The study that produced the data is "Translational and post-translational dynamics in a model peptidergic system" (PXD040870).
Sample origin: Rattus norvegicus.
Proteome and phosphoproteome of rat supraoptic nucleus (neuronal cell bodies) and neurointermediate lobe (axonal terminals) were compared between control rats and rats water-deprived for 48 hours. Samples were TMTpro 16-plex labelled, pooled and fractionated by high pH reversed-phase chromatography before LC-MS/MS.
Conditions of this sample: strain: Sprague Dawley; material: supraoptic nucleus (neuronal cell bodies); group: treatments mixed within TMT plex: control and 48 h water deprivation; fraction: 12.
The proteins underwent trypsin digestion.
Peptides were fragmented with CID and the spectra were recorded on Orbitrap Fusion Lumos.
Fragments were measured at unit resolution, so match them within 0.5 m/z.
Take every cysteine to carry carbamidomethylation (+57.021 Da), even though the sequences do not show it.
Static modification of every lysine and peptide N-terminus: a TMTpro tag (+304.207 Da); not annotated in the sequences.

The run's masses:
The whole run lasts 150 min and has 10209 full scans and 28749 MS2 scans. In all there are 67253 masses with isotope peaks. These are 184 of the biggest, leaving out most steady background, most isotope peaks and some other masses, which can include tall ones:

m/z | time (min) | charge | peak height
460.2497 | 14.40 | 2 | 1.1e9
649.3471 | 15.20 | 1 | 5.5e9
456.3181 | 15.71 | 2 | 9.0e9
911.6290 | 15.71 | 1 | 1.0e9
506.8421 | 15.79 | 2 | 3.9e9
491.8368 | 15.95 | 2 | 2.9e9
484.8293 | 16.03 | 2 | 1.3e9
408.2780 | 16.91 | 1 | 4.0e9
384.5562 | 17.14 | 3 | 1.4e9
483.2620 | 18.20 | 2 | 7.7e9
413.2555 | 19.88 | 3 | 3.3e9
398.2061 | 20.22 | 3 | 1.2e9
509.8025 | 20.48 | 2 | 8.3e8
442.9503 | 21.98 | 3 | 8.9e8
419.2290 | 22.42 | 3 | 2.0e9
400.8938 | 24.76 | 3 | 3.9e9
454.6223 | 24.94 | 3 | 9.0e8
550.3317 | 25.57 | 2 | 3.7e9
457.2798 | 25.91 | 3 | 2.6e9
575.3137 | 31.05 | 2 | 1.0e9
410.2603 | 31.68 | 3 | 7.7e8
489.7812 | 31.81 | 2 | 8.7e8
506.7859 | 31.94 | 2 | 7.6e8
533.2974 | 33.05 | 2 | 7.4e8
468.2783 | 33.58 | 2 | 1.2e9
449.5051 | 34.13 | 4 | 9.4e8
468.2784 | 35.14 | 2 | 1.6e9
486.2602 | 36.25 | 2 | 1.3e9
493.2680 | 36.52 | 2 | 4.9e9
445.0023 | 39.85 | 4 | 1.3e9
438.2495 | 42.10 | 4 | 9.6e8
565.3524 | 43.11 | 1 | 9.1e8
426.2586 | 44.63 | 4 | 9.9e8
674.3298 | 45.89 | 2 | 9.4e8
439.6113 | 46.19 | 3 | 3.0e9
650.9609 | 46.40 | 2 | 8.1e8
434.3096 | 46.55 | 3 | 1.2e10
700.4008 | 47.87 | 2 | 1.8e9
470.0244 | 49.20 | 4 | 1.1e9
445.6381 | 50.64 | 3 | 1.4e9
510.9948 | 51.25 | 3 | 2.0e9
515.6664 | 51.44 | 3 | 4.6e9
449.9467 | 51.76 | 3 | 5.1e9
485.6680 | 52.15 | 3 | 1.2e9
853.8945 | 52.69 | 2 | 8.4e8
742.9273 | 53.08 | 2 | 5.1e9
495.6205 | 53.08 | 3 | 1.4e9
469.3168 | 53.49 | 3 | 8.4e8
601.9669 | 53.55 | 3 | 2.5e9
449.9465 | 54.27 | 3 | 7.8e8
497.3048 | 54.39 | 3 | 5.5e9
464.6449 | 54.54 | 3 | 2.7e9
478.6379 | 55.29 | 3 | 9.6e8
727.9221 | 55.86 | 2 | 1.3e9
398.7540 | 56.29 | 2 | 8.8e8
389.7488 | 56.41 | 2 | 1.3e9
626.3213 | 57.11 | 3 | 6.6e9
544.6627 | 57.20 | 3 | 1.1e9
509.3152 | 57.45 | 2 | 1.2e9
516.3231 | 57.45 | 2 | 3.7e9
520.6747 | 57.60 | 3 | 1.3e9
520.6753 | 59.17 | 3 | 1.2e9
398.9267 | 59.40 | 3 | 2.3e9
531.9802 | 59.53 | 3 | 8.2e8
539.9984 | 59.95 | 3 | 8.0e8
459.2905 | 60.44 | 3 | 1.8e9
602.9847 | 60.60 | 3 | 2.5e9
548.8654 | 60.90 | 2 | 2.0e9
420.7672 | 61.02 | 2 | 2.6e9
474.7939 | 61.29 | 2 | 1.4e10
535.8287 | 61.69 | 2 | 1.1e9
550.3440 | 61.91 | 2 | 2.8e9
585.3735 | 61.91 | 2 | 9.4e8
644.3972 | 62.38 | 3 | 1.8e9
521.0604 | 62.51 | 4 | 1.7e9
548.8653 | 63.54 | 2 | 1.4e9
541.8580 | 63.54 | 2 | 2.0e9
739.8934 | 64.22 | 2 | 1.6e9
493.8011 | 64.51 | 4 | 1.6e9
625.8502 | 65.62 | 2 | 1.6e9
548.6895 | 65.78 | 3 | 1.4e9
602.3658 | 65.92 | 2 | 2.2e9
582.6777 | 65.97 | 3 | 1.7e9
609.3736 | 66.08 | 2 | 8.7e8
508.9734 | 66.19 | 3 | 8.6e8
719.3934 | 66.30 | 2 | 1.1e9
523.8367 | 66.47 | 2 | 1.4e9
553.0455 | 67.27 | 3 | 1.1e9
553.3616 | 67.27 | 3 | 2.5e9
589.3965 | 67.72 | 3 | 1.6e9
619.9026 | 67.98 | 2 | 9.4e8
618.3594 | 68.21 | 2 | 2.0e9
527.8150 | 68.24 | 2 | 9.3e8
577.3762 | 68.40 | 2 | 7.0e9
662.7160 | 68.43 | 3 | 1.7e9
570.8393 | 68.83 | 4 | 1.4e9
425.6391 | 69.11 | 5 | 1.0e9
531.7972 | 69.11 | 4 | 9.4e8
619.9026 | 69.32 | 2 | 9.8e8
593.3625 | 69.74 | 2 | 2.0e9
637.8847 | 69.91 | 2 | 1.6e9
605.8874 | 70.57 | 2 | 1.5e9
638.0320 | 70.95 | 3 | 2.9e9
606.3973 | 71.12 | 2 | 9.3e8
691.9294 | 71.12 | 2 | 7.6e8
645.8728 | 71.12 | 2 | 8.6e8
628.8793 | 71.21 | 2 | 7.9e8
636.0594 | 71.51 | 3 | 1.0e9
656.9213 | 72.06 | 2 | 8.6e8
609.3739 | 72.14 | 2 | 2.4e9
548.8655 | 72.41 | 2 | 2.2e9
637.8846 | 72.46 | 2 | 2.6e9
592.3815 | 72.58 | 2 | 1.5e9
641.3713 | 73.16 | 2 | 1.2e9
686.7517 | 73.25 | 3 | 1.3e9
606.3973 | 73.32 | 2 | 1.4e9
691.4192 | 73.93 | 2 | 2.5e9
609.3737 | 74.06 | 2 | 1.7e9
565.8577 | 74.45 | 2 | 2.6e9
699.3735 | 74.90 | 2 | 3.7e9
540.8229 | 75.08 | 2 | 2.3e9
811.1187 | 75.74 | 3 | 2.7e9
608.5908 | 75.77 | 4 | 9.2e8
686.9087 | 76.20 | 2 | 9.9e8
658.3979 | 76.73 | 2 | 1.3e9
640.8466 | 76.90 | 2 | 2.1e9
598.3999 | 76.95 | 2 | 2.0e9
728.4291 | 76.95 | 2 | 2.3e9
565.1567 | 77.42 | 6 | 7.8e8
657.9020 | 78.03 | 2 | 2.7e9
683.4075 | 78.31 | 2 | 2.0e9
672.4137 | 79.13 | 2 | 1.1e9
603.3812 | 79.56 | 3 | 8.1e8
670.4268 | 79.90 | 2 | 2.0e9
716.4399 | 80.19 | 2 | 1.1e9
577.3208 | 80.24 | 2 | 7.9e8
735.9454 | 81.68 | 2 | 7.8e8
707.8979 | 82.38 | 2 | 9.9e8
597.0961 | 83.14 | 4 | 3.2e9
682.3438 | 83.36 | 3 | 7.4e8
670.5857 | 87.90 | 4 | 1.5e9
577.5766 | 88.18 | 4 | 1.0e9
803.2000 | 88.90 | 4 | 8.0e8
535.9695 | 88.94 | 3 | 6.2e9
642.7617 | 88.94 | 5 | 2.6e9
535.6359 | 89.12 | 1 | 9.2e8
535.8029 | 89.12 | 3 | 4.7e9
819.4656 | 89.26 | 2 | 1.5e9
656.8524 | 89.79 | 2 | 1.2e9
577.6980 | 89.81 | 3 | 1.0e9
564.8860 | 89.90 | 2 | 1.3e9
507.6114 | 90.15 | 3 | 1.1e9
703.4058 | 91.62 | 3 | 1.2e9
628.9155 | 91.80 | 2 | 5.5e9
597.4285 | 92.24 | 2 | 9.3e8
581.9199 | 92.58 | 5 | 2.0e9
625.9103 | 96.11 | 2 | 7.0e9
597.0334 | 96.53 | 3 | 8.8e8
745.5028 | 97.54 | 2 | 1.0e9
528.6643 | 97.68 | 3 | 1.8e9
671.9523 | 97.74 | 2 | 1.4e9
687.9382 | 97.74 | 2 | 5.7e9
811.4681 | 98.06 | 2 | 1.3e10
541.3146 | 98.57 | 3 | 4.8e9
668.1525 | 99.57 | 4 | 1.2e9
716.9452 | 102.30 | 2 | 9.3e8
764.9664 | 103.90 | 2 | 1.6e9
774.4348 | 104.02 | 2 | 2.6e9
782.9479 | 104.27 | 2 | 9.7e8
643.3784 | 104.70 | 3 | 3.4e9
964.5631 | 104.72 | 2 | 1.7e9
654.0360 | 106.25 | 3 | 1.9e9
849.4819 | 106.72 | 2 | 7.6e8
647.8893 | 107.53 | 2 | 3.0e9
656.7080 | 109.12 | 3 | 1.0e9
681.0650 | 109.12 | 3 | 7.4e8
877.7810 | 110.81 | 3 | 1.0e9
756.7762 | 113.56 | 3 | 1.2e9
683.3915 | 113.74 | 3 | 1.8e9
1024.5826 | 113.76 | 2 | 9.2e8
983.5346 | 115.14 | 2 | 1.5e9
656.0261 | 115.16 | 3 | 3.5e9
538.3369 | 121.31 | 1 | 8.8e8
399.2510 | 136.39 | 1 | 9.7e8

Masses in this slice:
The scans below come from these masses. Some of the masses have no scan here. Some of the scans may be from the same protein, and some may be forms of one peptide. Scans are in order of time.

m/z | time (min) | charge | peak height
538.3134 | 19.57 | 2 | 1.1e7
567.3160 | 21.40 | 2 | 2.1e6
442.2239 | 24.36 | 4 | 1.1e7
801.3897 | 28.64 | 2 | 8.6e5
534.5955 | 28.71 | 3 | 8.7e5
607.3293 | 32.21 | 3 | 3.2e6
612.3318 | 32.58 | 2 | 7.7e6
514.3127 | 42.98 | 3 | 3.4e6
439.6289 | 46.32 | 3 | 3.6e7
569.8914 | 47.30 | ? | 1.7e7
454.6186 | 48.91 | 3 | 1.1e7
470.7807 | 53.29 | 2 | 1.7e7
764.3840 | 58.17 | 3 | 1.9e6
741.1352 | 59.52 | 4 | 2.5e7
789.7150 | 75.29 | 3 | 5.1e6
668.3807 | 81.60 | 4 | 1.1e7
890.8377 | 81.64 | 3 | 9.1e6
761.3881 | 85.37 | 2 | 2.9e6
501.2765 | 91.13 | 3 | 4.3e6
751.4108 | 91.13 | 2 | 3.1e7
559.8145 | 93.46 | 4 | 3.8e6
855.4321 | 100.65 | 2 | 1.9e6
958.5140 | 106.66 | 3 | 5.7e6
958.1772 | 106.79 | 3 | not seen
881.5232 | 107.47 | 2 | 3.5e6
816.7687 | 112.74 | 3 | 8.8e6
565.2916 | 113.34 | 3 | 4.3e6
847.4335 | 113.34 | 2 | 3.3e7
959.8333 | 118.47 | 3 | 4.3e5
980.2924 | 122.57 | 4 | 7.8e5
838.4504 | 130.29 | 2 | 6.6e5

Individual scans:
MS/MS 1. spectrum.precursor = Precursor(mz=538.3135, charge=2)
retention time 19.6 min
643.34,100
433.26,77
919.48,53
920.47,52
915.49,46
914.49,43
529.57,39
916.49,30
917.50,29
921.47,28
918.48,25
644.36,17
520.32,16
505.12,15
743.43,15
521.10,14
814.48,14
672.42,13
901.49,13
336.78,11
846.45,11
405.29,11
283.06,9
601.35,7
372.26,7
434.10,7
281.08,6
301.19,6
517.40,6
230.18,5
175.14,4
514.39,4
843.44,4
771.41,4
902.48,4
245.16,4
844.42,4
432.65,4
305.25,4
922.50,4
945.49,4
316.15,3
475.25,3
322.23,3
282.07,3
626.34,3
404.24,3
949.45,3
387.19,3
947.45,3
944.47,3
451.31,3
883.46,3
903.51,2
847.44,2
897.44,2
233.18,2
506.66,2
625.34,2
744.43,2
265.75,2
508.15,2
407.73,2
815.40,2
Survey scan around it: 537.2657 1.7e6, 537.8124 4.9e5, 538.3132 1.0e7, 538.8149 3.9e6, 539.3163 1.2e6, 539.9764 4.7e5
Peak identities: {"175.14": "y(1) +R", "404.24": "y(4) +AAS", "475.25": "y(5) +A", "643.34": "y(7) +PA", "322.23": "y(7)^2", "433.26": "b(1) +Q", "601.35": "b(3) +PA", "672.42": "b(4) +A", "743.43": "b(5) +A", "814.48": "b(6) +A", "901.49": "b(7) +S", "245.16": "y(2)-17", "316.15": "y(3)-17", "387.19": "y(4)-17", "625.34": "y(7)-18", "626.34": "y(7)-17", "883.46": "b(7)-18", "405.29": "a(1)", "529.57": "precursor-18^2", "434.10": "b(1) 13C", "644.36": "y(7) 13C", "744.43": "b(5) 13C", "815.40": "b(6) 13C", "902.48": "b(7) 13C"}
Top candidate: QPAAAASR
ID confidence: near certain
From: Phosphatase and actin regulator 2 (Phactr2, P62025)

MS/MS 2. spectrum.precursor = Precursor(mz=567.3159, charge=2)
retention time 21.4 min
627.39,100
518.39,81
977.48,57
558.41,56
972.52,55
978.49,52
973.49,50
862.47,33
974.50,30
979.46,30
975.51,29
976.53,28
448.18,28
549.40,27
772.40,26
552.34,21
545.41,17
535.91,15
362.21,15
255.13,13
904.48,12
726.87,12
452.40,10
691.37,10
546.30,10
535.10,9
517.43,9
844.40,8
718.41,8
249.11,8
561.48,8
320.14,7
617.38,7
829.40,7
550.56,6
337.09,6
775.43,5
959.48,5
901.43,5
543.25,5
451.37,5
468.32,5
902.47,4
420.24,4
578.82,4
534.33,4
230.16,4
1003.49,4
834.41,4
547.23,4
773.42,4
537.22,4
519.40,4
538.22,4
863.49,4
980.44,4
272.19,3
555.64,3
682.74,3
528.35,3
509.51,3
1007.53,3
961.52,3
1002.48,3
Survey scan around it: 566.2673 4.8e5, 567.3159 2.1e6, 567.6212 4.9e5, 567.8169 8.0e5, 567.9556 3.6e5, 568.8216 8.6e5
Peak identities: {"272.19": "y(2) +PR", "517.43": "y(5) +TGS", "772.40": "y(8) +PSA", "362.21": "b(1) +G", "617.38": "b(4) +PSA", "718.41": "b(5) +T", "775.43": "b(6) +G", "862.47": "b(7) +S", "959.48": "b(8) +P", "255.13": "y(2)-17", "528.35": "b(3)-18", "844.40": "b(7)-18", "518.39": "a(3)", "834.41": "a(7)", "558.41": "precursor-18^2", "773.42": "y(8) 13C", "863.49": "b(7) 13C"}
Top candidate: GPSATGSPR
ID confidence: near certain
From: non-specific serine/threonine protein kinase (rCG_54042, A6JB87)

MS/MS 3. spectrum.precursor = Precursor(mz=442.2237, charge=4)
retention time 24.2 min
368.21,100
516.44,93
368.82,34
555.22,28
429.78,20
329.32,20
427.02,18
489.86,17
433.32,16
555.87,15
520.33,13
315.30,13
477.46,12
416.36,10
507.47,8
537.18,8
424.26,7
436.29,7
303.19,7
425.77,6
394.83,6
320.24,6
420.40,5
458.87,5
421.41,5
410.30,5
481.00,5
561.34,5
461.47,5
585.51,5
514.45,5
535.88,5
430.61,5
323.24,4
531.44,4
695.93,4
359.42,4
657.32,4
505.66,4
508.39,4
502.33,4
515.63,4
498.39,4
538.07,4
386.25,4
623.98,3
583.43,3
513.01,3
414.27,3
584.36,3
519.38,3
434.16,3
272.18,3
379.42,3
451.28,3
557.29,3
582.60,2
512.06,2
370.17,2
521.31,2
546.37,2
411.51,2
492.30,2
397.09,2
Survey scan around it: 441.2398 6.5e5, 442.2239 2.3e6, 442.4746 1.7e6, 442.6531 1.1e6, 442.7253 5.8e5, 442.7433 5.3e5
Peak identities: {"272.18": "y(2) +PR", "368.21": "y(6)^2", "489.86": "y(8)^2 +QD", "433.32": "b(2) +AG", "520.33": "b(3) +S", "657.32": "b(4) +H", "329.32": "b(4)^2", "516.44": "b(7)^2 +MQD", "507.47": "b(7)-18^2", "555.22": "y(9)^2 or y(5)-17", "434.16": "b(2) 13C", "521.31": "b(3) 13C"}
Top candidate: AGSHMQDYGSRPR
ID confidence: near certain
From: Huntingtin-associated protein 1 (Hap1, P54256)

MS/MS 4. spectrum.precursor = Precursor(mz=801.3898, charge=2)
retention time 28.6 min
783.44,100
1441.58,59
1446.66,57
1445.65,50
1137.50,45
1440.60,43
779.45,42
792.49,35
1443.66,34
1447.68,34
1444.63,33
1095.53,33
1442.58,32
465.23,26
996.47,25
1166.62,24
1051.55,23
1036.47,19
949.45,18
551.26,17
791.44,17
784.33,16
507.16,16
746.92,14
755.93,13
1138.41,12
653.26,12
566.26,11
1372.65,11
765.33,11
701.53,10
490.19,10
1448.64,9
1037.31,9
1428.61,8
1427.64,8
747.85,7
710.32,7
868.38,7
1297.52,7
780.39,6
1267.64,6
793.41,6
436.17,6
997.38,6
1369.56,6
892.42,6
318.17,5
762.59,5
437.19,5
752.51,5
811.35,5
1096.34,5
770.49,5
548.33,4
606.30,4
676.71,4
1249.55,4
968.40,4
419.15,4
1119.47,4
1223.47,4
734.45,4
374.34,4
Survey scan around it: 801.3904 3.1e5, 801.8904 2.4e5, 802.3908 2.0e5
Peak identities: {"436.17": "y(3) +TCR", "507.16": "y(4) +A", "606.30": "y(5) +V", "734.45": "y(6) +Q", "791.44": "y(7) +G", "892.42": "y(8) +T", "949.45": "y(9) +G", "1036.47": "y(10) +S", "1137.50": "y(11) +T", "465.23": "b(1) +C", "566.26": "b(2) +T", "653.26": "b(3) +S", "710.32": "b(4) +G", "811.35": "b(5) +T", "868.38": "b(6) +G", "996.47": "b(7) +Q", "1095.53": "b(8) +V", "1166.62": "b(9) +A", "1267.64": "b(10) +T", "1427.64": "b(11) +C", "318.17": "y(2)-17", "419.15": "y(3)-17", "490.19": "y(4)-17", "1119.47": "y(11)-18", "548.33": "b(2)-18", "1249.55": "b(10)-18", "783.44": "a(5)", "968.40": "a(7)", "792.49": "precursor-18^2", "997.38": "b(7) 13C", "1037.31": "y(10) 13C", "1096.34": "b(8) 13C", "1138.41": "y(11) 13C", "1428.61": "b(11) 13C"}
Top candidate: CTSGTGQVATCR
ID confidence: near certain
From: CBY1 interacting BAR domain containing 1 (Cibar1, D3ZP87)

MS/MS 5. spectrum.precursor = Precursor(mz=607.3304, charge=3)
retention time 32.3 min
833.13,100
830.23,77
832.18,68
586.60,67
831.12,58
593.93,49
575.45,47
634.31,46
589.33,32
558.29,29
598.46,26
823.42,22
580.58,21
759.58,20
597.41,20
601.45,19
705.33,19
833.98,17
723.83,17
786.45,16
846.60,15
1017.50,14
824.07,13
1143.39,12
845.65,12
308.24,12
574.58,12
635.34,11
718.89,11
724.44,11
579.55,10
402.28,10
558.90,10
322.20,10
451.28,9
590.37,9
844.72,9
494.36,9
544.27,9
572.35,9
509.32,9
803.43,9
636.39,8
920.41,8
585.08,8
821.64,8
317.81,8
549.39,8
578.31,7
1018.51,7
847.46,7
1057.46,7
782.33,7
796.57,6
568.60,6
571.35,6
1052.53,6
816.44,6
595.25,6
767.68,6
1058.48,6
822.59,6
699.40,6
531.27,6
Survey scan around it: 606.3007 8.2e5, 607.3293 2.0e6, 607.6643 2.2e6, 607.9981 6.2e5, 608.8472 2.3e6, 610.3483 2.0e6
Peak identities: {"634.31": "y(5)", "317.81": "y(5)^2", "705.33": "y(6) +A", "833.13": "y(7) +Q", "920.41": "y(8) +S", "1017.50": "y(9) +P", "509.32": "y(9)^2", "803.43": "b(5)", "402.28": "b(5)^2", "494.36": "b(7)^2 +PS", "558.29": "b(8)^2 +Q", "593.93": "b(9)^2 +A", "723.83": "b(11)^2 +PY", "759.58": "b(12)^2 +A", "823.42": "b(13)^2 +Q", "816.44": "y(7)-17", "531.27": "b(2)-17", "699.40": "b(4)-17", "786.45": "b(5)-17", "549.39": "b(8)-18^2", "601.45": "precursor-18^3", "635.34": "y(5) 13C", "833.98": "y(7) 13C", "1018.51": "y(9) 13C"}
Top candidate: RSPASPSQAPYAQR
ID confidence: near certain
From: Cytoplasmic polyadenylation element binding protein 3 (Cpeb3, D4AD99)

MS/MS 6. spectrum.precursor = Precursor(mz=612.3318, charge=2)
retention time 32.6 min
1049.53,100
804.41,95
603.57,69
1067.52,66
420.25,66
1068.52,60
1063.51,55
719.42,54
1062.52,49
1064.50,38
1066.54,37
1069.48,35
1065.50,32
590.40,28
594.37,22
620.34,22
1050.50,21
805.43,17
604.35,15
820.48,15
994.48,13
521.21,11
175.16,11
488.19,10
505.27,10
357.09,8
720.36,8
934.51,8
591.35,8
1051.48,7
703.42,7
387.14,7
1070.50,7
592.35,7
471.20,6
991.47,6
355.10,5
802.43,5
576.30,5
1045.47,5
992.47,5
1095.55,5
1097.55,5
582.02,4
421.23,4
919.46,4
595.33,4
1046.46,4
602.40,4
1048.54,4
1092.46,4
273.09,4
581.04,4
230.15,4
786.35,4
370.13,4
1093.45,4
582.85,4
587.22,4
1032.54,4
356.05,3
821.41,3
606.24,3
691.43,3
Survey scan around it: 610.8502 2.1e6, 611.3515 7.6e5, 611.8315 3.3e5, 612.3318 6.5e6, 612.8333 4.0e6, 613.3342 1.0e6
Peak identities: {"175.16": "y(1) +R", "505.27": "y(4) +TND", "604.35": "y(5) +V", "703.42": "y(6) +V", "804.41": "y(7) +T", "420.25": "b(1) +D", "521.21": "b(2) +T", "620.34": "b(3) +V", "719.42": "b(4) +V", "820.48": "b(5) +T", "934.51": "b(6) +N", "1049.53": "b(7) +D", "273.09": "y(2)-17", "387.14": "y(3)-17", "488.19": "y(4)-17", "587.22": "y(5)-17", "786.35": "y(7)-18", "602.40": "b(3)-18", "802.43": "b(5)-18", "1032.54": "b(7)-17", "691.43": "a(4)", "603.57": "precursor-18^2", "421.23": "b(1) 13C", "720.36": "b(4) 13C", "805.43": "y(7) 13C", "821.41": "b(5) 13C", "1050.50": "b(7) 13C"}
Top candidate: DTVVTNDR
ID confidence: near certain
From: Plasma alpha-L-fucosidase (Fuca2, Q6AYS4)

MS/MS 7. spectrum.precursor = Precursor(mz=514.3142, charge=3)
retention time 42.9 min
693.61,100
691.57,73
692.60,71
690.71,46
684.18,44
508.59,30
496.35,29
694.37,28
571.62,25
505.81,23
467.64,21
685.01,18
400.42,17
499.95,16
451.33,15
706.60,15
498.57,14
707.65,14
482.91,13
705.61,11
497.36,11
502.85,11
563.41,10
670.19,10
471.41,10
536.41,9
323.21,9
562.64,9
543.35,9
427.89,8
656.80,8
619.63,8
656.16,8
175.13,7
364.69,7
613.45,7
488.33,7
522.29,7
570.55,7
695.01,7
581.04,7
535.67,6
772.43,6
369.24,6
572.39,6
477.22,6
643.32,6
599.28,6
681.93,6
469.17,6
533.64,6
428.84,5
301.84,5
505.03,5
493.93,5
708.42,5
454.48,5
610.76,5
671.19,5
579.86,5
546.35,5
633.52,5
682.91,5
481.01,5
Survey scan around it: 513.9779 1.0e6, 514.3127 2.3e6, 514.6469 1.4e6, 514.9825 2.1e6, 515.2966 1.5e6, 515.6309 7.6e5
Peak identities: {"175.13": "y(1) +R", "400.42": "y(3) +PQ", "471.41": "y(4) +A", "571.62": "b(8)^2", "684.18": "b(10)^2 +PQ", "562.64": "b(8)-18^2", "508.59": "precursor-18^3"}
Top candidate: RVPLTAQAPQR
ID confidence: very likely
From: Protein phosphatase 1F (Ppm1f, Q9WVR7)

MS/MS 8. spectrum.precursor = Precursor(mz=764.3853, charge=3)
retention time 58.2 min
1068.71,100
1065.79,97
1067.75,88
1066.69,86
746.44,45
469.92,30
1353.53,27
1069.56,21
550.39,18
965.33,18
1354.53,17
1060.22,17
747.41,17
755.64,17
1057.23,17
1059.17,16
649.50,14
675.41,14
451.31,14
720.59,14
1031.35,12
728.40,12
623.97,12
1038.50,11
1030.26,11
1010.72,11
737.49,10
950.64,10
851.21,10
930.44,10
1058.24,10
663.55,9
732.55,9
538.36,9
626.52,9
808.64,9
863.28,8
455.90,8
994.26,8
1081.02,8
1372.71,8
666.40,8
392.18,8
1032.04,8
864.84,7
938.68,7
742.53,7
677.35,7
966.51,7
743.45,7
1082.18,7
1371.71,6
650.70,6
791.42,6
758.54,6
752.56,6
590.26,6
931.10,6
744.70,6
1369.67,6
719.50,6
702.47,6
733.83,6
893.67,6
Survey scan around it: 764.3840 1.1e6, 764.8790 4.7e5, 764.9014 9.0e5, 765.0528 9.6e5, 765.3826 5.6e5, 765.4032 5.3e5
Peak identities: {"851.21": "y(6)", "965.33": "y(7) +N", "1353.53": "y(11)", "677.35": "y(11)^2", "893.67": "y(12)^2 +K", "950.64": "y(13)^2 +N", "392.18": "b(1) +S", "938.68": "b(3) +NK", "469.92": "b(3)^2", "864.84": "b(10)^2", "930.44": "b(11)^2 +M", "1010.72": "b(12)^2 +C", "1059.17": "b(13)^2 +P", "758.54": "precursor-18^3", "966.51": "y(7) 13C", "1354.53": "y(11) 13C"}
Top candidate: SNKPGSFNCQMCPR
ID confidence: near certain
From: Similar to RIKEN cDNA 9330182L06 (Predicted), isoform CRA_a (Elapor2, A6K224)

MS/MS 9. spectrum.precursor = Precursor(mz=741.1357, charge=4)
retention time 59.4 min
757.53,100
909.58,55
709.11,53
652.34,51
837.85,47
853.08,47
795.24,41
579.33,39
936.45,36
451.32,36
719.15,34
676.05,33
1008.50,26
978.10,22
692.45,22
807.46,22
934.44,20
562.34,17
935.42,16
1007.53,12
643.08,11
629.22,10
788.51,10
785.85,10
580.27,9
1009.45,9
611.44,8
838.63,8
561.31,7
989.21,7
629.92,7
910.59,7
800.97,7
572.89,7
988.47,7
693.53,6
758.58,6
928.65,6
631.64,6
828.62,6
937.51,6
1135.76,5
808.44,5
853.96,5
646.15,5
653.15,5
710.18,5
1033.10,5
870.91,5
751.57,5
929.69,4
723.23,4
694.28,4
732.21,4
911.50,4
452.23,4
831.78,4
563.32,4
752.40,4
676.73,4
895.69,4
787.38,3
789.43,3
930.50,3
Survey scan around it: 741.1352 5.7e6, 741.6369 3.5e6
Peak identities: {"451.32": "y(1) +K", "579.33": "y(2) +Q", "692.45": "y(3) +L", "807.46": "y(4) +D", "936.45": "y(5) +E", "1007.53": "y(6) +A", "870.91": "y(12)^2", "1008.50": "b(7)", "788.51": "b(12)^2", "909.58": "b(14)^2 +EL", "978.10": "b(15)^2 +H", "676.05": "b(16)^3 +A", "719.15": "b(17)^3 +E", "757.53": "b(18)^3 +D", "795.24": "b(19)^3 +L", "837.85": "b(20)^3 +Q", "561.31": "y(2)-18", "562.34": "y(2)-17", "652.34": "y(14)^3 or b(15)^3", "853.08": "b(13)^2 or y(20)^3", "452.23": "y(1) 13C", "563.32": "y(2)-17 13C", "580.27": "y(2) 13C", "693.53": "y(3) 13C", "808.44": "y(4) 13C", "937.51": "y(5) 13C", "1009.45": "b(7) 13C"}
Top candidate: TQSSGQDGRPQEELHAEDLQK
ID confidence: near certain
From: Phosphatidylinositol 4-phosphate 5-kinase type-1 gamma (Pip5k1c, Q5I6B8)

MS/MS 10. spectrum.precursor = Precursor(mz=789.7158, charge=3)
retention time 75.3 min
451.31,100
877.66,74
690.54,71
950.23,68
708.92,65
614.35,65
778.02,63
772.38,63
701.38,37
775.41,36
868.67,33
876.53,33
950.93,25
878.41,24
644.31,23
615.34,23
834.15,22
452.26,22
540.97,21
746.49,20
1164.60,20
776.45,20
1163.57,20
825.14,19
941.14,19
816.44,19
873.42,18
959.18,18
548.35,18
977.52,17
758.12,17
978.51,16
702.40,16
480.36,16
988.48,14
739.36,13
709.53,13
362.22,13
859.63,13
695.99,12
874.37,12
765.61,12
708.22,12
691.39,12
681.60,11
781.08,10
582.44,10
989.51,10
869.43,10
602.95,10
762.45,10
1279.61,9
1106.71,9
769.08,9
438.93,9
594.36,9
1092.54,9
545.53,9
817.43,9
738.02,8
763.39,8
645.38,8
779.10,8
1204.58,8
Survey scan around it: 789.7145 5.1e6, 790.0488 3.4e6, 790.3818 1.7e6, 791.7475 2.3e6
Peak identities: {"451.31": "y(1) +K", "614.35": "y(2) +Y", "701.38": "y(3) +S", "816.44": "y(4) +D", "873.42": "y(5) +G", "988.48": "y(6) +D", "1204.58": "y(8) +DT", "602.95": "y(8)^2", "695.99": "y(10)^2 +N[Deamidated]A", "746.49": "y(11)^2 +T", "362.22": "b(1) +G", "644.31": "b(4) +PGQ", "775.41": "b(5) +M", "876.53": "b(6) +T", "977.52": "b(7) +T", "1092.54": "b(8) +N[Deamidated]", "1163.57": "b(9) +A", "582.44": "b(9)^2", "690.54": "b(11)^2 +DT", "834.15": "b(14)^2 +DGD", "877.66": "b(15)^2 +S", "959.18": "b(16)^2 +Y", "868.67": "b(15)-18^2", "950.23": "b(16)-18^2", "452.26": "y(1) 13C", "615.34": "y(2) 13C", "645.38": "b(4) 13C", "702.40": "y(3) 13C", "817.43": "y(4) 13C", "874.37": "y(5) 13C", "989.51": "y(6) 13C"}
Top candidate: GPGQMTTN[Deamidated]ADTDGDSYK
ID confidence: very likely
From: Beta-adducin (Add2, Q05764)

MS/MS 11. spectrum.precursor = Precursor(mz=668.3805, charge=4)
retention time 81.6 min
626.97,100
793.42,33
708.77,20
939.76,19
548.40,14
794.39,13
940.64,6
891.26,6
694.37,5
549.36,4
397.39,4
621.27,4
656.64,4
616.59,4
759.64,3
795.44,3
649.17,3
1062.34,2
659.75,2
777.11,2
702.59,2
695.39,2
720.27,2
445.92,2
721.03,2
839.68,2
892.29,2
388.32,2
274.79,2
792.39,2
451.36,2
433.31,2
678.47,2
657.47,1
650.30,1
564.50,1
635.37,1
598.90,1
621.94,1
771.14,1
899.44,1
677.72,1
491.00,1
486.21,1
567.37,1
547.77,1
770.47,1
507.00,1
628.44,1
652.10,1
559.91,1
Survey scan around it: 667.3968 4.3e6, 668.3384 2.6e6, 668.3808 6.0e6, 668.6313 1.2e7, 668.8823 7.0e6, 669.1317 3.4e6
Peak identities: {"548.40": "y(2) +PK", "656.64": "y(6)^2", "777.11": "y(8)^2 +LQ", "891.26": "y(10)^2 +PM", "939.76": "y(11)^2 +P", "626.97": "y(11)^3", "659.75": "y(12)^3 +V", "702.59": "y(13)^3 +Q", "694.37": "b(4)", "793.42": "b(5) +V", "616.59": "b(9)^2", "1062.34": "b(14)^2", "549.36": "y(2) 13C", "695.39": "b(4) 13C", "794.39": "b(5) 13C"}
Top candidate: SSSQVPPMLQDTDKPK
ID confidence: near certain
From: Protein LYRIC (Mtdh, Q9Z1W6)

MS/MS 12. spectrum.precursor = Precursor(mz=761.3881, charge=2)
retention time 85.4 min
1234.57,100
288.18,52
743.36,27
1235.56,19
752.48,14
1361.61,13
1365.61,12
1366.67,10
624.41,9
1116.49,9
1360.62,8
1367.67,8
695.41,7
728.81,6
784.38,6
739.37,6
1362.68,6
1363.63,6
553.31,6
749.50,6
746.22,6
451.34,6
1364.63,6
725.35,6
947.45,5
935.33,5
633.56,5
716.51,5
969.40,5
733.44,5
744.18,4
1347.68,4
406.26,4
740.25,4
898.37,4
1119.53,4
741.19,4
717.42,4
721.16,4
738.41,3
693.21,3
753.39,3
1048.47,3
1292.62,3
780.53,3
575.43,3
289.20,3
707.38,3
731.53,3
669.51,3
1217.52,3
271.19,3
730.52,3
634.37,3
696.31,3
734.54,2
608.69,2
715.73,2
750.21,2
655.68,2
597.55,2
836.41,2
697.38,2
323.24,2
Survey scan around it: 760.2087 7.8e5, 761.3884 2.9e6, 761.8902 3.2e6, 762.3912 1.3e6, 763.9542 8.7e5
Peak identities: {"288.18": "y(2) +IR", "575.43": "y(5) +TAD", "738.41": "y(6) +Y", "898.37": "y(7) +C", "969.40": "y(8) +A", "1116.49": "y(9) +F", "406.26": "b(1) +T", "553.31": "b(2) +F", "624.41": "b(3) +A", "784.38": "b(4) +C", "947.45": "b(5) +Y", "1048.47": "b(6) +T", "1119.53": "b(7) +A", "1234.57": "b(8) +D", "1347.68": "b(9) +I", "271.19": "y(2)-17", "752.48": "precursor-18^2", "1235.56": "b(8) 13C"}
Top candidate: TFACYTADIR
ID confidence: near certain
From: RNA helicase (Rig1, A0A8I6GKW7)

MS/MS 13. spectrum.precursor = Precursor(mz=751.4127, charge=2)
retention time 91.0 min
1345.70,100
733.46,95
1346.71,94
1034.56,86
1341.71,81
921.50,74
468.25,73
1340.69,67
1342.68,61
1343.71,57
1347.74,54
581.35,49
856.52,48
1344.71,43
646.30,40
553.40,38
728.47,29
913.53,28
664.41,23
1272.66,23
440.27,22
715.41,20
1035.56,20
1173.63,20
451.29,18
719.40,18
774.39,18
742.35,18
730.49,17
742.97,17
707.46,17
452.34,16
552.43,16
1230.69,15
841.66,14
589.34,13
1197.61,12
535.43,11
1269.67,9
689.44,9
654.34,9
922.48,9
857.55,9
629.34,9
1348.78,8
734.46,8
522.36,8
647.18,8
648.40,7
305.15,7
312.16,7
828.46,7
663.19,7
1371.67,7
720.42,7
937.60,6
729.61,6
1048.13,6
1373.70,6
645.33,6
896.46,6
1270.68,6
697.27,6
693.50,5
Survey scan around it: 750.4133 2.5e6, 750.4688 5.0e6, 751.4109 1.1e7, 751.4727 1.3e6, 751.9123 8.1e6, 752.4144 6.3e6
Peak identities: {"589.34": "y(5)", "646.30": "y(6) +G", "774.39": "y(7) +Q", "921.50": "y(8) +F", "1034.56": "y(9) +I", "468.25": "b(1) +Y", "581.35": "b(2) +I", "728.47": "b(3) +F", "856.52": "b(4) +Q", "913.53": "b(5) +G", "1173.63": "b(7) +PY", "1230.69": "b(8) +G", "312.16": "y(3)-17", "629.34": "y(6)-17", "896.46": "b(5)-17", "440.27": "a(1)", "553.40": "a(2)", "828.46": "a(4)", "742.35": "precursor-18^2", "647.18": "y(6) 13C", "729.61": "b(3) 13C", "857.55": "b(4) 13C", "922.48": "y(8) 13C", "1035.56": "y(9) 13C"}
Top candidate: YIFQGPYGPR
ID confidence: near certain
From: Huntingtin-associated protein 1 (Hap1, P54256)

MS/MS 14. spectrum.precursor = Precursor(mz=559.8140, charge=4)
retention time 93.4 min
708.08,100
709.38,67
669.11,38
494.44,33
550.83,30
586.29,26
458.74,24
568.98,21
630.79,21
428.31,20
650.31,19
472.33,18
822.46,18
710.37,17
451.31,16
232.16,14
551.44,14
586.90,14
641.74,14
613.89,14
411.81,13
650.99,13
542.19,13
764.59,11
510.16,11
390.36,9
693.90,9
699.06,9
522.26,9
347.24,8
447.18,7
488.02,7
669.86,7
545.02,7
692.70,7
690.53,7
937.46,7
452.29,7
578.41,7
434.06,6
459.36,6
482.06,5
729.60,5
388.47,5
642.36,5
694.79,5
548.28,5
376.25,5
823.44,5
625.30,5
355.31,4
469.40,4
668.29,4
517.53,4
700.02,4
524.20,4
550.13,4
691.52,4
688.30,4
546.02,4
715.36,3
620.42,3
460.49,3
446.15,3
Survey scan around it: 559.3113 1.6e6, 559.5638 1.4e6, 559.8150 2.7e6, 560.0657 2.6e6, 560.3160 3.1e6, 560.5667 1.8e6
Peak identities: {"232.16": "y(2) +GR", "347.24": "y(3) +N[Deamidated]", "390.36": "y(4)^2 +K", "458.74": "y(5)^2 +H", "494.44": "y(6)^2 +A", "550.83": "y(7)^2 +L", "586.29": "y(8)^2 +A", "650.31": "y(9)^2 +Q", "708.08": "y(10)^2 +D", "472.33": "y(10)^3", "764.59": "y(11)^2 +I", "510.16": "y(11)^3", "376.25": "b(1) +A", "447.18": "b(2) +A", "709.38": "b(4) +DF", "822.46": "b(5) +I", "937.46": "b(6) +D", "568.98": "b(8)^2 +QA", "729.60": "b(11)^2 +LAH", "669.11": "b(13)^3 +KN[Deamidated]", "699.06": "y(10)-18^2", "710.37": "b(4) 13C", "823.44": "b(5) 13C"}
Top candidate: AADFIDQALAHKN[Deamidated]GR
ID confidence: near certain
From: Dual specificity protein phosphatase (Dusp3, A0ABK0LDS2)

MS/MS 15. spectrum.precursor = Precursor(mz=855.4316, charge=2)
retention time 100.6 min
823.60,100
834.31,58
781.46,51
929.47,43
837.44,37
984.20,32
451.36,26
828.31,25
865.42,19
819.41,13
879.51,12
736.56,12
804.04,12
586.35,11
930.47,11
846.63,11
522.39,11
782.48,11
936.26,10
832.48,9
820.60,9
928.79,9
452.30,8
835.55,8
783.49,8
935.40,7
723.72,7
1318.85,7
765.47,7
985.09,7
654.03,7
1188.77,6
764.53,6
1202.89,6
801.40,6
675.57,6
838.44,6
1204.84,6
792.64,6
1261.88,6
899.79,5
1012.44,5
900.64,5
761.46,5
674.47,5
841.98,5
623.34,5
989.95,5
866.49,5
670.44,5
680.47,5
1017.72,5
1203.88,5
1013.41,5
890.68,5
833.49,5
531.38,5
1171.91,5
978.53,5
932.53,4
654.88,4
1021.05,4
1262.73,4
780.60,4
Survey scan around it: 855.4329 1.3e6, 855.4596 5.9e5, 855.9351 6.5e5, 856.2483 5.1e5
Peak identities: {"451.36": "y(3) +M[Oxidation]ER", "761.46": "y(5) +YF", "832.48": "y(6) +A", "929.47": "y(7) +P", "452.30": "b(1) +F", "781.46": "b(4) +ITD", "846.63": "precursor-18^2", "782.48": "b(4) 13C", "833.49": "y(6) 13C", "930.47": "y(7) 13C"}
Top candidate: FITDPAYFM[Oxidation]ER
ID confidence: near certain
From: Huntingtin-associated protein 1 (Hap1, P54256)

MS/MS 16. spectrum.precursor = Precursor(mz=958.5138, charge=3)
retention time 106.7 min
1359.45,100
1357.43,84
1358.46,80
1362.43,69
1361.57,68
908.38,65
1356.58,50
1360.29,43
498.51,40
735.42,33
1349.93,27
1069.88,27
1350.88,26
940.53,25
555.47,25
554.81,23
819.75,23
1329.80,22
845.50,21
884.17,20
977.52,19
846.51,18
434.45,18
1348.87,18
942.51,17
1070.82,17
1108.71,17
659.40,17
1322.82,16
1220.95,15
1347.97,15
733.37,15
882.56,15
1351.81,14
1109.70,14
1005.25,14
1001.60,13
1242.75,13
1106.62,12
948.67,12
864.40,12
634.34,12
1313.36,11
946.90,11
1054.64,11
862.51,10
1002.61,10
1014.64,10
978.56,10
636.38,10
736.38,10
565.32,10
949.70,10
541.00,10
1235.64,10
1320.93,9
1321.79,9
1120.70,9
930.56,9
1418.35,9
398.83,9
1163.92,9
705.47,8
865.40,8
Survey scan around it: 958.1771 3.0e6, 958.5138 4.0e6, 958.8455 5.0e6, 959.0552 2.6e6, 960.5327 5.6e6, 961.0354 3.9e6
Peak identities: {"735.42": "y(7)", "864.40": "y(8) +E", "819.75": "y(12)^2", "884.17": "y(13)^2 +E", "1163.92": "y(18)^2", "1220.95": "y(19)^2 +N", "733.37": "b(4)", "1106.62": "b(7) +LME", "1235.64": "b(8) +E", "1069.88": "b(13)^2", "1349.93": "b(19)^2", "634.34": "y(6) or b(3)", "705.47": "y(10)^2 or a(4)", "948.67": "y(14)^2 or b(11)^2", "977.52": "y(9) or b(6)", "1005.25": "b(12)^2 or y(15)-18^2", "736.38": "y(7) 13C", "865.40": "y(8) 13C"}
Top candidate: QNSVLMEENNKLETMLGSAR picked at isotope +1
ID confidence: very likely
Other candidates: QNSVLMEEN[Deamidated]NKLETMLGSAR - long shot
From: Huntingtin-associated protein 1 (Hap1, P54256)

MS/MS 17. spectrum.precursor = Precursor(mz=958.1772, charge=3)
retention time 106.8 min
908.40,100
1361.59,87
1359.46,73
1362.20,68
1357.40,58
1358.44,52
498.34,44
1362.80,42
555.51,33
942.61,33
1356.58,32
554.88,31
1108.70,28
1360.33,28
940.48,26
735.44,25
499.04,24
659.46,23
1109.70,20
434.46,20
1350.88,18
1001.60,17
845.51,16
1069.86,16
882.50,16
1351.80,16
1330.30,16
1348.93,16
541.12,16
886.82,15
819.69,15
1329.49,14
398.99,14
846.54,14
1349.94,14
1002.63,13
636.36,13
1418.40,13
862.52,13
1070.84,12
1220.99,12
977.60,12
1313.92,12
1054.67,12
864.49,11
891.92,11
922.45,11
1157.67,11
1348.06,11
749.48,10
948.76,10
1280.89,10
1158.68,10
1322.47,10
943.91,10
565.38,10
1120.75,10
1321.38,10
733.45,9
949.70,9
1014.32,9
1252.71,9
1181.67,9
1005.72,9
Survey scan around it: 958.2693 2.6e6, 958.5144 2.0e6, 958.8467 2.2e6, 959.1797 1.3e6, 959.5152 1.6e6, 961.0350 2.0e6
Peak identities: {"735.44": "y(7)", "864.49": "y(8) +E", "819.69": "y(12)^2", "1014.32": "y(15)^2 +MEE", "1220.99": "y(19)^2", "733.45": "b(4)", "1069.86": "b(13)^2", "948.76": "y(14)^2 or b(11)^2", "977.60": "y(9) or b(6)"}
Top candidate: QNSVLMEENNKLETMLGSAR
ID confidence: very likely
From: Huntingtin-associated protein 1 (Hap1, P54256)

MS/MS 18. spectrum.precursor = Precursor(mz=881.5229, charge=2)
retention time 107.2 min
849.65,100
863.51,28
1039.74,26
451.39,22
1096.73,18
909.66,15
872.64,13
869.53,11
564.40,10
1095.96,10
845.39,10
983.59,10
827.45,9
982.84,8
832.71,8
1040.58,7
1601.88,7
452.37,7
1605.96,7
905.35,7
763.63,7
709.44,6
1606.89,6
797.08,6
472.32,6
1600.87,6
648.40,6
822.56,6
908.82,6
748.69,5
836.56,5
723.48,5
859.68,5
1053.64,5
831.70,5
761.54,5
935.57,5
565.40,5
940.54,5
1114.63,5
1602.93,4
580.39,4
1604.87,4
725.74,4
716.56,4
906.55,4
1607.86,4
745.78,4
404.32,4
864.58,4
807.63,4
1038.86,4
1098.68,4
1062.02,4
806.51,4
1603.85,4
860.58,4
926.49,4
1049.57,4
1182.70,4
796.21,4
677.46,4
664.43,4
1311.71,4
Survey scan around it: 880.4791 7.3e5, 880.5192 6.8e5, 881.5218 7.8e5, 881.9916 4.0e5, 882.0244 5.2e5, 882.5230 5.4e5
Peak identities: {"451.39": "y(1) +K", "580.39": "y(2) +E", "709.44": "y(3) +E", "822.56": "y(4) +L", "935.57": "y(5) +L", "1098.68": "y(6) +Y", "404.32": "b(1) +V", "664.43": "b(3) +M[Oxidation]L", "827.45": "b(4) +Y", "940.54": "b(5) +L", "1053.64": "b(6) +L", "1182.70": "b(7) +E", "1311.71": "b(8) +E", "872.64": "precursor-18^2", "452.37": "y(1) 13C"}
Top candidate: VM[Oxidation]LYLLEEK
ID confidence: very likely
From: Huntingtin-associated protein 1 (Hap1, P54256)

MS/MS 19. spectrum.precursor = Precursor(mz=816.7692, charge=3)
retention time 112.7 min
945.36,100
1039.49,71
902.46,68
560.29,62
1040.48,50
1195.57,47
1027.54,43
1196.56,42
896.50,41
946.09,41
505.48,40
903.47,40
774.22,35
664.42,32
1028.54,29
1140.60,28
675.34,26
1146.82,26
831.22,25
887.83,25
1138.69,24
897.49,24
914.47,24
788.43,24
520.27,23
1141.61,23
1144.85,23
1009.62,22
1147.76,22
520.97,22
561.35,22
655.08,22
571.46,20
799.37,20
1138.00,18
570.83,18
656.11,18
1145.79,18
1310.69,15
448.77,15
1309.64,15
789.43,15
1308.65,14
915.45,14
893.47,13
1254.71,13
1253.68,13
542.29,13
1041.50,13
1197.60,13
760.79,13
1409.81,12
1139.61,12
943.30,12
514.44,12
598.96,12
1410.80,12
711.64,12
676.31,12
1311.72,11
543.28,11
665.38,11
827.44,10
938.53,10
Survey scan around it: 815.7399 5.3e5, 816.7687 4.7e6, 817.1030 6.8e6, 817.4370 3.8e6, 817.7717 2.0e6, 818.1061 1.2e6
Peak identities: {"560.29": "y(4)", "675.34": "y(5) +D", "788.43": "y(6) +I", "902.46": "y(7) +N", "1039.49": "y(8) +H", "520.27": "y(8)^2", "1138.69": "y(9) +V", "1195.57": "y(10) +G", "1308.65": "y(11) +L", "655.08": "y(11)^2", "711.64": "y(12)^2 +L", "893.47": "y(15)^2 +YSL", "664.42": "b(3) +IMD", "827.44": "b(4) +Y", "914.47": "b(5) +S", "1027.54": "b(6) +L", "1140.60": "b(7) +L", "1253.68": "b(8) +L", "1310.69": "b(9) +G", "1409.81": "b(10) +V", "774.22": "b(11)^2 +H", "831.22": "b(12)^2 +N", "887.83": "b(13)^2 +I", "945.36": "b(14)^2 +D", "542.29": "y(4)-18", "896.50": "b(5)-18", "561.35": "y(4) 13C", "665.38": "b(3) 13C", "676.31": "y(5) 13C", "789.43": "y(6) 13C", "897.49": "b(5)-18 13C", "903.47": "y(7) 13C", "915.45": "b(5) 13C", "1028.54": "b(6) 13C", "1040.48": "y(8) 13C", "1139.61": "y(9) 13C", "1141.61": "b(7) 13C", "1196.56": "y(10) 13C", "1311.72": "b(9) 13C", "1410.80": "b(10) 13C"}
Top candidate: IMDYSLLLGVHNIDQQER
ID confidence: near certain
From: Phosphatidylinositol 4-phosphate 5-kinase type-1 gamma (Pip5k1c, Q5I6B8)

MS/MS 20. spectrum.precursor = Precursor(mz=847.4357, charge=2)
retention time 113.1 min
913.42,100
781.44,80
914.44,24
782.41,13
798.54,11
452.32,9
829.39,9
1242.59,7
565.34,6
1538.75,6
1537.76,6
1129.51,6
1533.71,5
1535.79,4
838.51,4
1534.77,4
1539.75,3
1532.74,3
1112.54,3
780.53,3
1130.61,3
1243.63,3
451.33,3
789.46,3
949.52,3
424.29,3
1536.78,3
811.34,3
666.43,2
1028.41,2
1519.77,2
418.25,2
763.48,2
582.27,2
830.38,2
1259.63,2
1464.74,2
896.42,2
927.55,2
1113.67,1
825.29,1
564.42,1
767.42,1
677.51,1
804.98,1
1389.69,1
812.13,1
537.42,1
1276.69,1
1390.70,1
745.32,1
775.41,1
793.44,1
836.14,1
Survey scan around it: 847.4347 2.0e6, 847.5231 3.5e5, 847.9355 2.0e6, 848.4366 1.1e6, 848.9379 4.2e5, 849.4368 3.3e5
Compared with scan 15, the neutral mass is about 15.99 Da lighter. Recurring here: scan 15's b(1) and b(4). Shifted by that mass: scan 15's y(7) to 913.42.
Peak identities: {"582.27": "y(4)", "913.42": "y(7) +PAY", "1028.41": "y(8) +D", "1129.51": "y(9) +T", "1242.59": "y(10) +I", "452.32": "b(1) +F", "565.34": "b(2) +I", "666.43": "b(3) +T", "781.44": "b(4) +D", "949.52": "b(6) +PA", "1259.63": "b(8) +YF", "1519.77": "b(10) +ME", "763.48": "b(4)-18", "424.29": "a(1)", "537.42": "a(2)", "838.51": "precursor-18^2", "782.41": "b(4) 13C", "914.44": "y(7) 13C", "1130.61": "y(9) 13C", "1243.63": "y(10) 13C"}
Top candidate: FITDPAYFMER
ID confidence: near certain
From: Huntingtin-associated protein 1 (Hap1, P54256)

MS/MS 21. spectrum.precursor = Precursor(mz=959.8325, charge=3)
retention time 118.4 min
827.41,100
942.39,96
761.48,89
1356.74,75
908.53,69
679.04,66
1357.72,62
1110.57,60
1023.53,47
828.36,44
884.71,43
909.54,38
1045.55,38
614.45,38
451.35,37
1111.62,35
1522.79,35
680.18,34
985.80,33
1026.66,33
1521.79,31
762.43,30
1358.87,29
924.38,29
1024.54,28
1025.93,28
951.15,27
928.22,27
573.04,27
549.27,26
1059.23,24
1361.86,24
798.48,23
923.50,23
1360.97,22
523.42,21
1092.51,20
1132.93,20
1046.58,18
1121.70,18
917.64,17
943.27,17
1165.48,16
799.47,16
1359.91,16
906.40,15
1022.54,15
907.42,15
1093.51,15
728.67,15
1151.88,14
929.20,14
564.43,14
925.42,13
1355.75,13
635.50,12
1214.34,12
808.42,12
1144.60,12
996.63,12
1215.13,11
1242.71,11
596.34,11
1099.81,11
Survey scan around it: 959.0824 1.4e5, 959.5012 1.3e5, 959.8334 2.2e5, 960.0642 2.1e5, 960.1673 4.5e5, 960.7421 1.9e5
Peak identities: {"451.35": "y(1) +K", "614.45": "y(2) +Y", "761.48": "y(3) +F", "908.53": "y(4) +F", "1045.55": "y(5) +H", "523.42": "y(5)^2", "1144.60": "y(6) +V", "573.04": "y(6)^2", "1356.74": "y(8) +PD", "679.04": "y(8)^2", "728.67": "y(9)^2 +V", "884.71": "y(12)^2 +PSQ", "928.22": "y(13)^2 +S", "1025.93": "y(15)^2 +PV", "1099.81": "y(16)^2 +F", "1165.48": "y(17)^2 +M", "549.27": "b(2) +ED", "827.41": "b(4) +MF", "924.38": "b(5) +P", "1023.53": "b(6) +V", "1110.57": "b(7) +S", "1521.79": "b(11)", "985.80": "b(15)^2", "1059.23": "b(16)^2 +F", "1132.93": "b(17)^2 +F", "1214.34": "b(18)^2 +Y", "596.34": "y(2)-18", "1242.71": "y(7)-17", "906.40": "b(5)-18", "1092.51": "b(7)-18", "762.43": "y(3) 13C", "828.36": "b(4) 13C", "909.54": "y(4) 13C", "925.42": "b(5) 13C", "1024.54": "b(6) 13C", "1046.58": "y(5) 13C", "1093.51": "b(7)-18 13C", "1111.62": "b(7) 13C", "1357.72": "y(8) 13C", "1522.79": "b(11) 13C"}
Top candidate: EDMFPVSPSQVPDVHFFYK
ID confidence: near certain
From: Similar to RIKEN cDNA 9330182L06 (Predicted), isoform CRA_a (Elapor2, A6K224)

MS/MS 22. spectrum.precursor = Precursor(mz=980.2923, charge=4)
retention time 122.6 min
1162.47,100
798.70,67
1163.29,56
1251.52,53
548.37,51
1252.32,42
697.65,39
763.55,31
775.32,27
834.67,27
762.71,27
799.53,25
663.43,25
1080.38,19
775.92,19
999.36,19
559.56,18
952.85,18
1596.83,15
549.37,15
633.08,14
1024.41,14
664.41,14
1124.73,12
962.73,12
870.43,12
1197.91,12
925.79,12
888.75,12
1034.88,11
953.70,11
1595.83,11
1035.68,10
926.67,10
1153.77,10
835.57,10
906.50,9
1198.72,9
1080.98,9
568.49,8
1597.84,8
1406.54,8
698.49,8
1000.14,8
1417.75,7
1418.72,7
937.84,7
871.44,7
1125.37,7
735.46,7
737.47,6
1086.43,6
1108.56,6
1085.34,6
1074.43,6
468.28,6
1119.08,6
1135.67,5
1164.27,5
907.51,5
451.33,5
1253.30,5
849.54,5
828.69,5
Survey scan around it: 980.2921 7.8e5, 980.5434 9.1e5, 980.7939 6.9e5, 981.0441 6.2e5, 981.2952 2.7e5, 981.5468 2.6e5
Peak identities: {"451.33": "y(1) +K", "548.37": "y(2) +P", "663.43": "y(3) +D", "849.54": "y(5) +SV", "1108.56": "y(8) +GDS", "1417.75": "y(11) +PVI", "999.36": "y(13)^2 +FK", "1085.34": "y(15)^2 +TA", "1162.47": "y(17)^2 +PG", "775.32": "y(17)^3", "1197.91": "y(18)^2 +A", "468.28": "b(1) +Y", "735.46": "b(4) +PVA", "834.67": "b(5) +V", "1135.67": "b(8) +STL", "568.49": "b(8)^2", "633.08": "b(9)^2 +E", "697.65": "b(10)^2 +E", "1595.83": "b(12) +MA", "1251.52": "b(18)^2", "798.70": "b(12)^2 or y(18)^3", "925.79": "y(12)^2 or b(15)^2", "1034.88": "y(14)^2 or b(17)^2", "549.37": "y(2) 13C", "835.57": "b(5) 13C", "1418.72": "y(11) 13C"}
Top candidate: YPVAVSTLEEMAPGTAFKPVIGDSSVDPK
ID confidence: near certain
From: 2-oxoadipate dehydrogenase complex component E1 (Dhtkd1, Q4KLP0)

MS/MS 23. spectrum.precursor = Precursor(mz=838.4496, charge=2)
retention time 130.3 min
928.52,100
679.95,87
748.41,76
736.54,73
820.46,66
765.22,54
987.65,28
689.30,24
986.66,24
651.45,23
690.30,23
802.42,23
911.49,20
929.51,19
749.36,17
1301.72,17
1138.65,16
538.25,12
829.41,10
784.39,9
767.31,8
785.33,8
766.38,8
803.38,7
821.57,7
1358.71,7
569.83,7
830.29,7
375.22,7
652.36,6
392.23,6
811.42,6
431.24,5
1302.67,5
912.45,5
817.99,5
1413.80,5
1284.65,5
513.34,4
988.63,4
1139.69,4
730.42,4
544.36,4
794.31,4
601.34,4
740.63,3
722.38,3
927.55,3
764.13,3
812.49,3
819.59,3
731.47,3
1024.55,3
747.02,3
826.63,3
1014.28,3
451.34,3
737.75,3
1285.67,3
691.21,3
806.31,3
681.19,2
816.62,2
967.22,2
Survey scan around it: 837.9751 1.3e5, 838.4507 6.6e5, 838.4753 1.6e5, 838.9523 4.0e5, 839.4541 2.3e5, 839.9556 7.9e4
Peak identities: {"375.22": "y(4)", "538.25": "y(5) +Y", "651.45": "y(6) +L", "748.41": "y(7) +P", "911.49": "y(8) +Y", "1024.55": "y(9) +L", "1284.65": "y(11) +PY", "392.23": "b(1) +S", "652.36": "b(3) +PY", "928.52": "b(5) +LY", "1138.65": "b(7) +PL", "1301.72": "b(8) +Y", "1358.71": "b(9) +G", "730.42": "y(7)-18", "829.41": "precursor-18^2", "749.36": "y(7) 13C", "912.45": "y(8) 13C", "929.51": "b(5) 13C", "1139.69": "b(7) 13C", "1285.67": "y(11) 13C", "1302.67": "b(8) 13C"}
Top candidate: SPYLYPLYGLGE
ID confidence: near certain
From: Rab GDP dissociation inhibitor alpha (Gdi1, P50398) (or a close relative)

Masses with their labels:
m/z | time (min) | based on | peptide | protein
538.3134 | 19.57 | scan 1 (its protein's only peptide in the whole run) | QPAAAASR | Phactr2 (rests on one peptide)
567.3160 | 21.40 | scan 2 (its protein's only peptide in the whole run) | GPSATGSPR | non-specific serine/threonine protein kinase (A6JB87) (rests on one peptide)
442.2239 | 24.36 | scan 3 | AGSHMQDYGSRPR | Hap1
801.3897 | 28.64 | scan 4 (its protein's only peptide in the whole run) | CTSGTGQVATCR | Cibar1 (rests on one peptide)
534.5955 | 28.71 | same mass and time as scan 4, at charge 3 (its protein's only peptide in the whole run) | CTSGTGQVATCR | Cibar1 (rests on one peptide)
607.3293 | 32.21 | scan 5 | RSPASPSQAPYAQR | Cpeb3
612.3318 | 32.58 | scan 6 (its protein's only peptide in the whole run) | DTVVTNDR | Fuca2 (rests on one peptide)
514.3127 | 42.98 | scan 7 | RVPLTAQAPQR | Ppm1f
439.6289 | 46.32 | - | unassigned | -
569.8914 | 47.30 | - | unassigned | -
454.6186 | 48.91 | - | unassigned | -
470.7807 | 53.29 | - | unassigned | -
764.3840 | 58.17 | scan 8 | SNKPGSFNCQMCPR | Elapor2
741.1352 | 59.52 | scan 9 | TQSSGQDGRPQEELHAEDLQK | Pip5k1c
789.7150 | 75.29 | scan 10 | GPGQMTTN[Deamidated]ADTDGDSYK | Add2
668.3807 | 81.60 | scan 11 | SSSQVPPMLQDTDKPK | Mtdh
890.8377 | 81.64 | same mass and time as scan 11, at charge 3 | SSSQVPPMLQDTDKPK | Mtdh
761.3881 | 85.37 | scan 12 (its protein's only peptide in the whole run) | TFACYTADIR | Rig1 (rests on one peptide)
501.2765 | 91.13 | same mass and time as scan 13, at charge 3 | YIFQGPYGPR | Hap1
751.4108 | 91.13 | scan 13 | YIFQGPYGPR | Hap1
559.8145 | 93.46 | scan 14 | AADFIDQALAHKN[Deamidated]GR | Dusp3
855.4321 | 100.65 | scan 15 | FITDPAYFM[Oxidation]ER | Hap1
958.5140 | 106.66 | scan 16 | QNSVLMEENNKLETMLGSAR picked at isotope +1 | Hap1
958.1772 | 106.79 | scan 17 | QNSVLMEENNKLETMLGSAR | Hap1
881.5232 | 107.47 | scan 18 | VM[Oxidation]LYLLEEK | Hap1
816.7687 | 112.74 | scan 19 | IMDYSLLLGVHNIDQQER | Pip5k1c
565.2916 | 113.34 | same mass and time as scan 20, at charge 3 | FITDPAYFMER | Hap1
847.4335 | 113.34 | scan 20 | FITDPAYFMER | Hap1
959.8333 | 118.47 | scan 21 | EDMFPVSPSQVPDVHFFYK | Elapor2
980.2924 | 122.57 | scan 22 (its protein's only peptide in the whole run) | YPVAVSTLEEMAPGTAFKPVIGDSSVDPK | Dhtkd1 (rests on one peptide)
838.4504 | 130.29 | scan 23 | SPYLYPLYGLGE | Gdi1 (or a close relative)

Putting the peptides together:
- Scans 3, 13, 15, 16, 17, 18 and 20: 5 peptides of Huntingtin-associated protein 1 (Hap1, P54256). These scans cover residues 81-90, 149-157, 174-193, 379-391 and 441-451 of its 629 residues.
- Scans 8 and 21: 2 peptides of Similar to RIKEN cDNA 9330182L06 (Predicted), isoform CRA_a (Elapor2, A6K224). These scans cover residues 298-311 and 799-817 of its 1027 residues.
- Scans 9 and 19: 2 peptides of Phosphatidylinositol 4-phosphate 5-kinase type-1 gamma (Pip5k1c, Q5I6B8). These scans cover residues 314-331 and 552-572 of its 688 residues.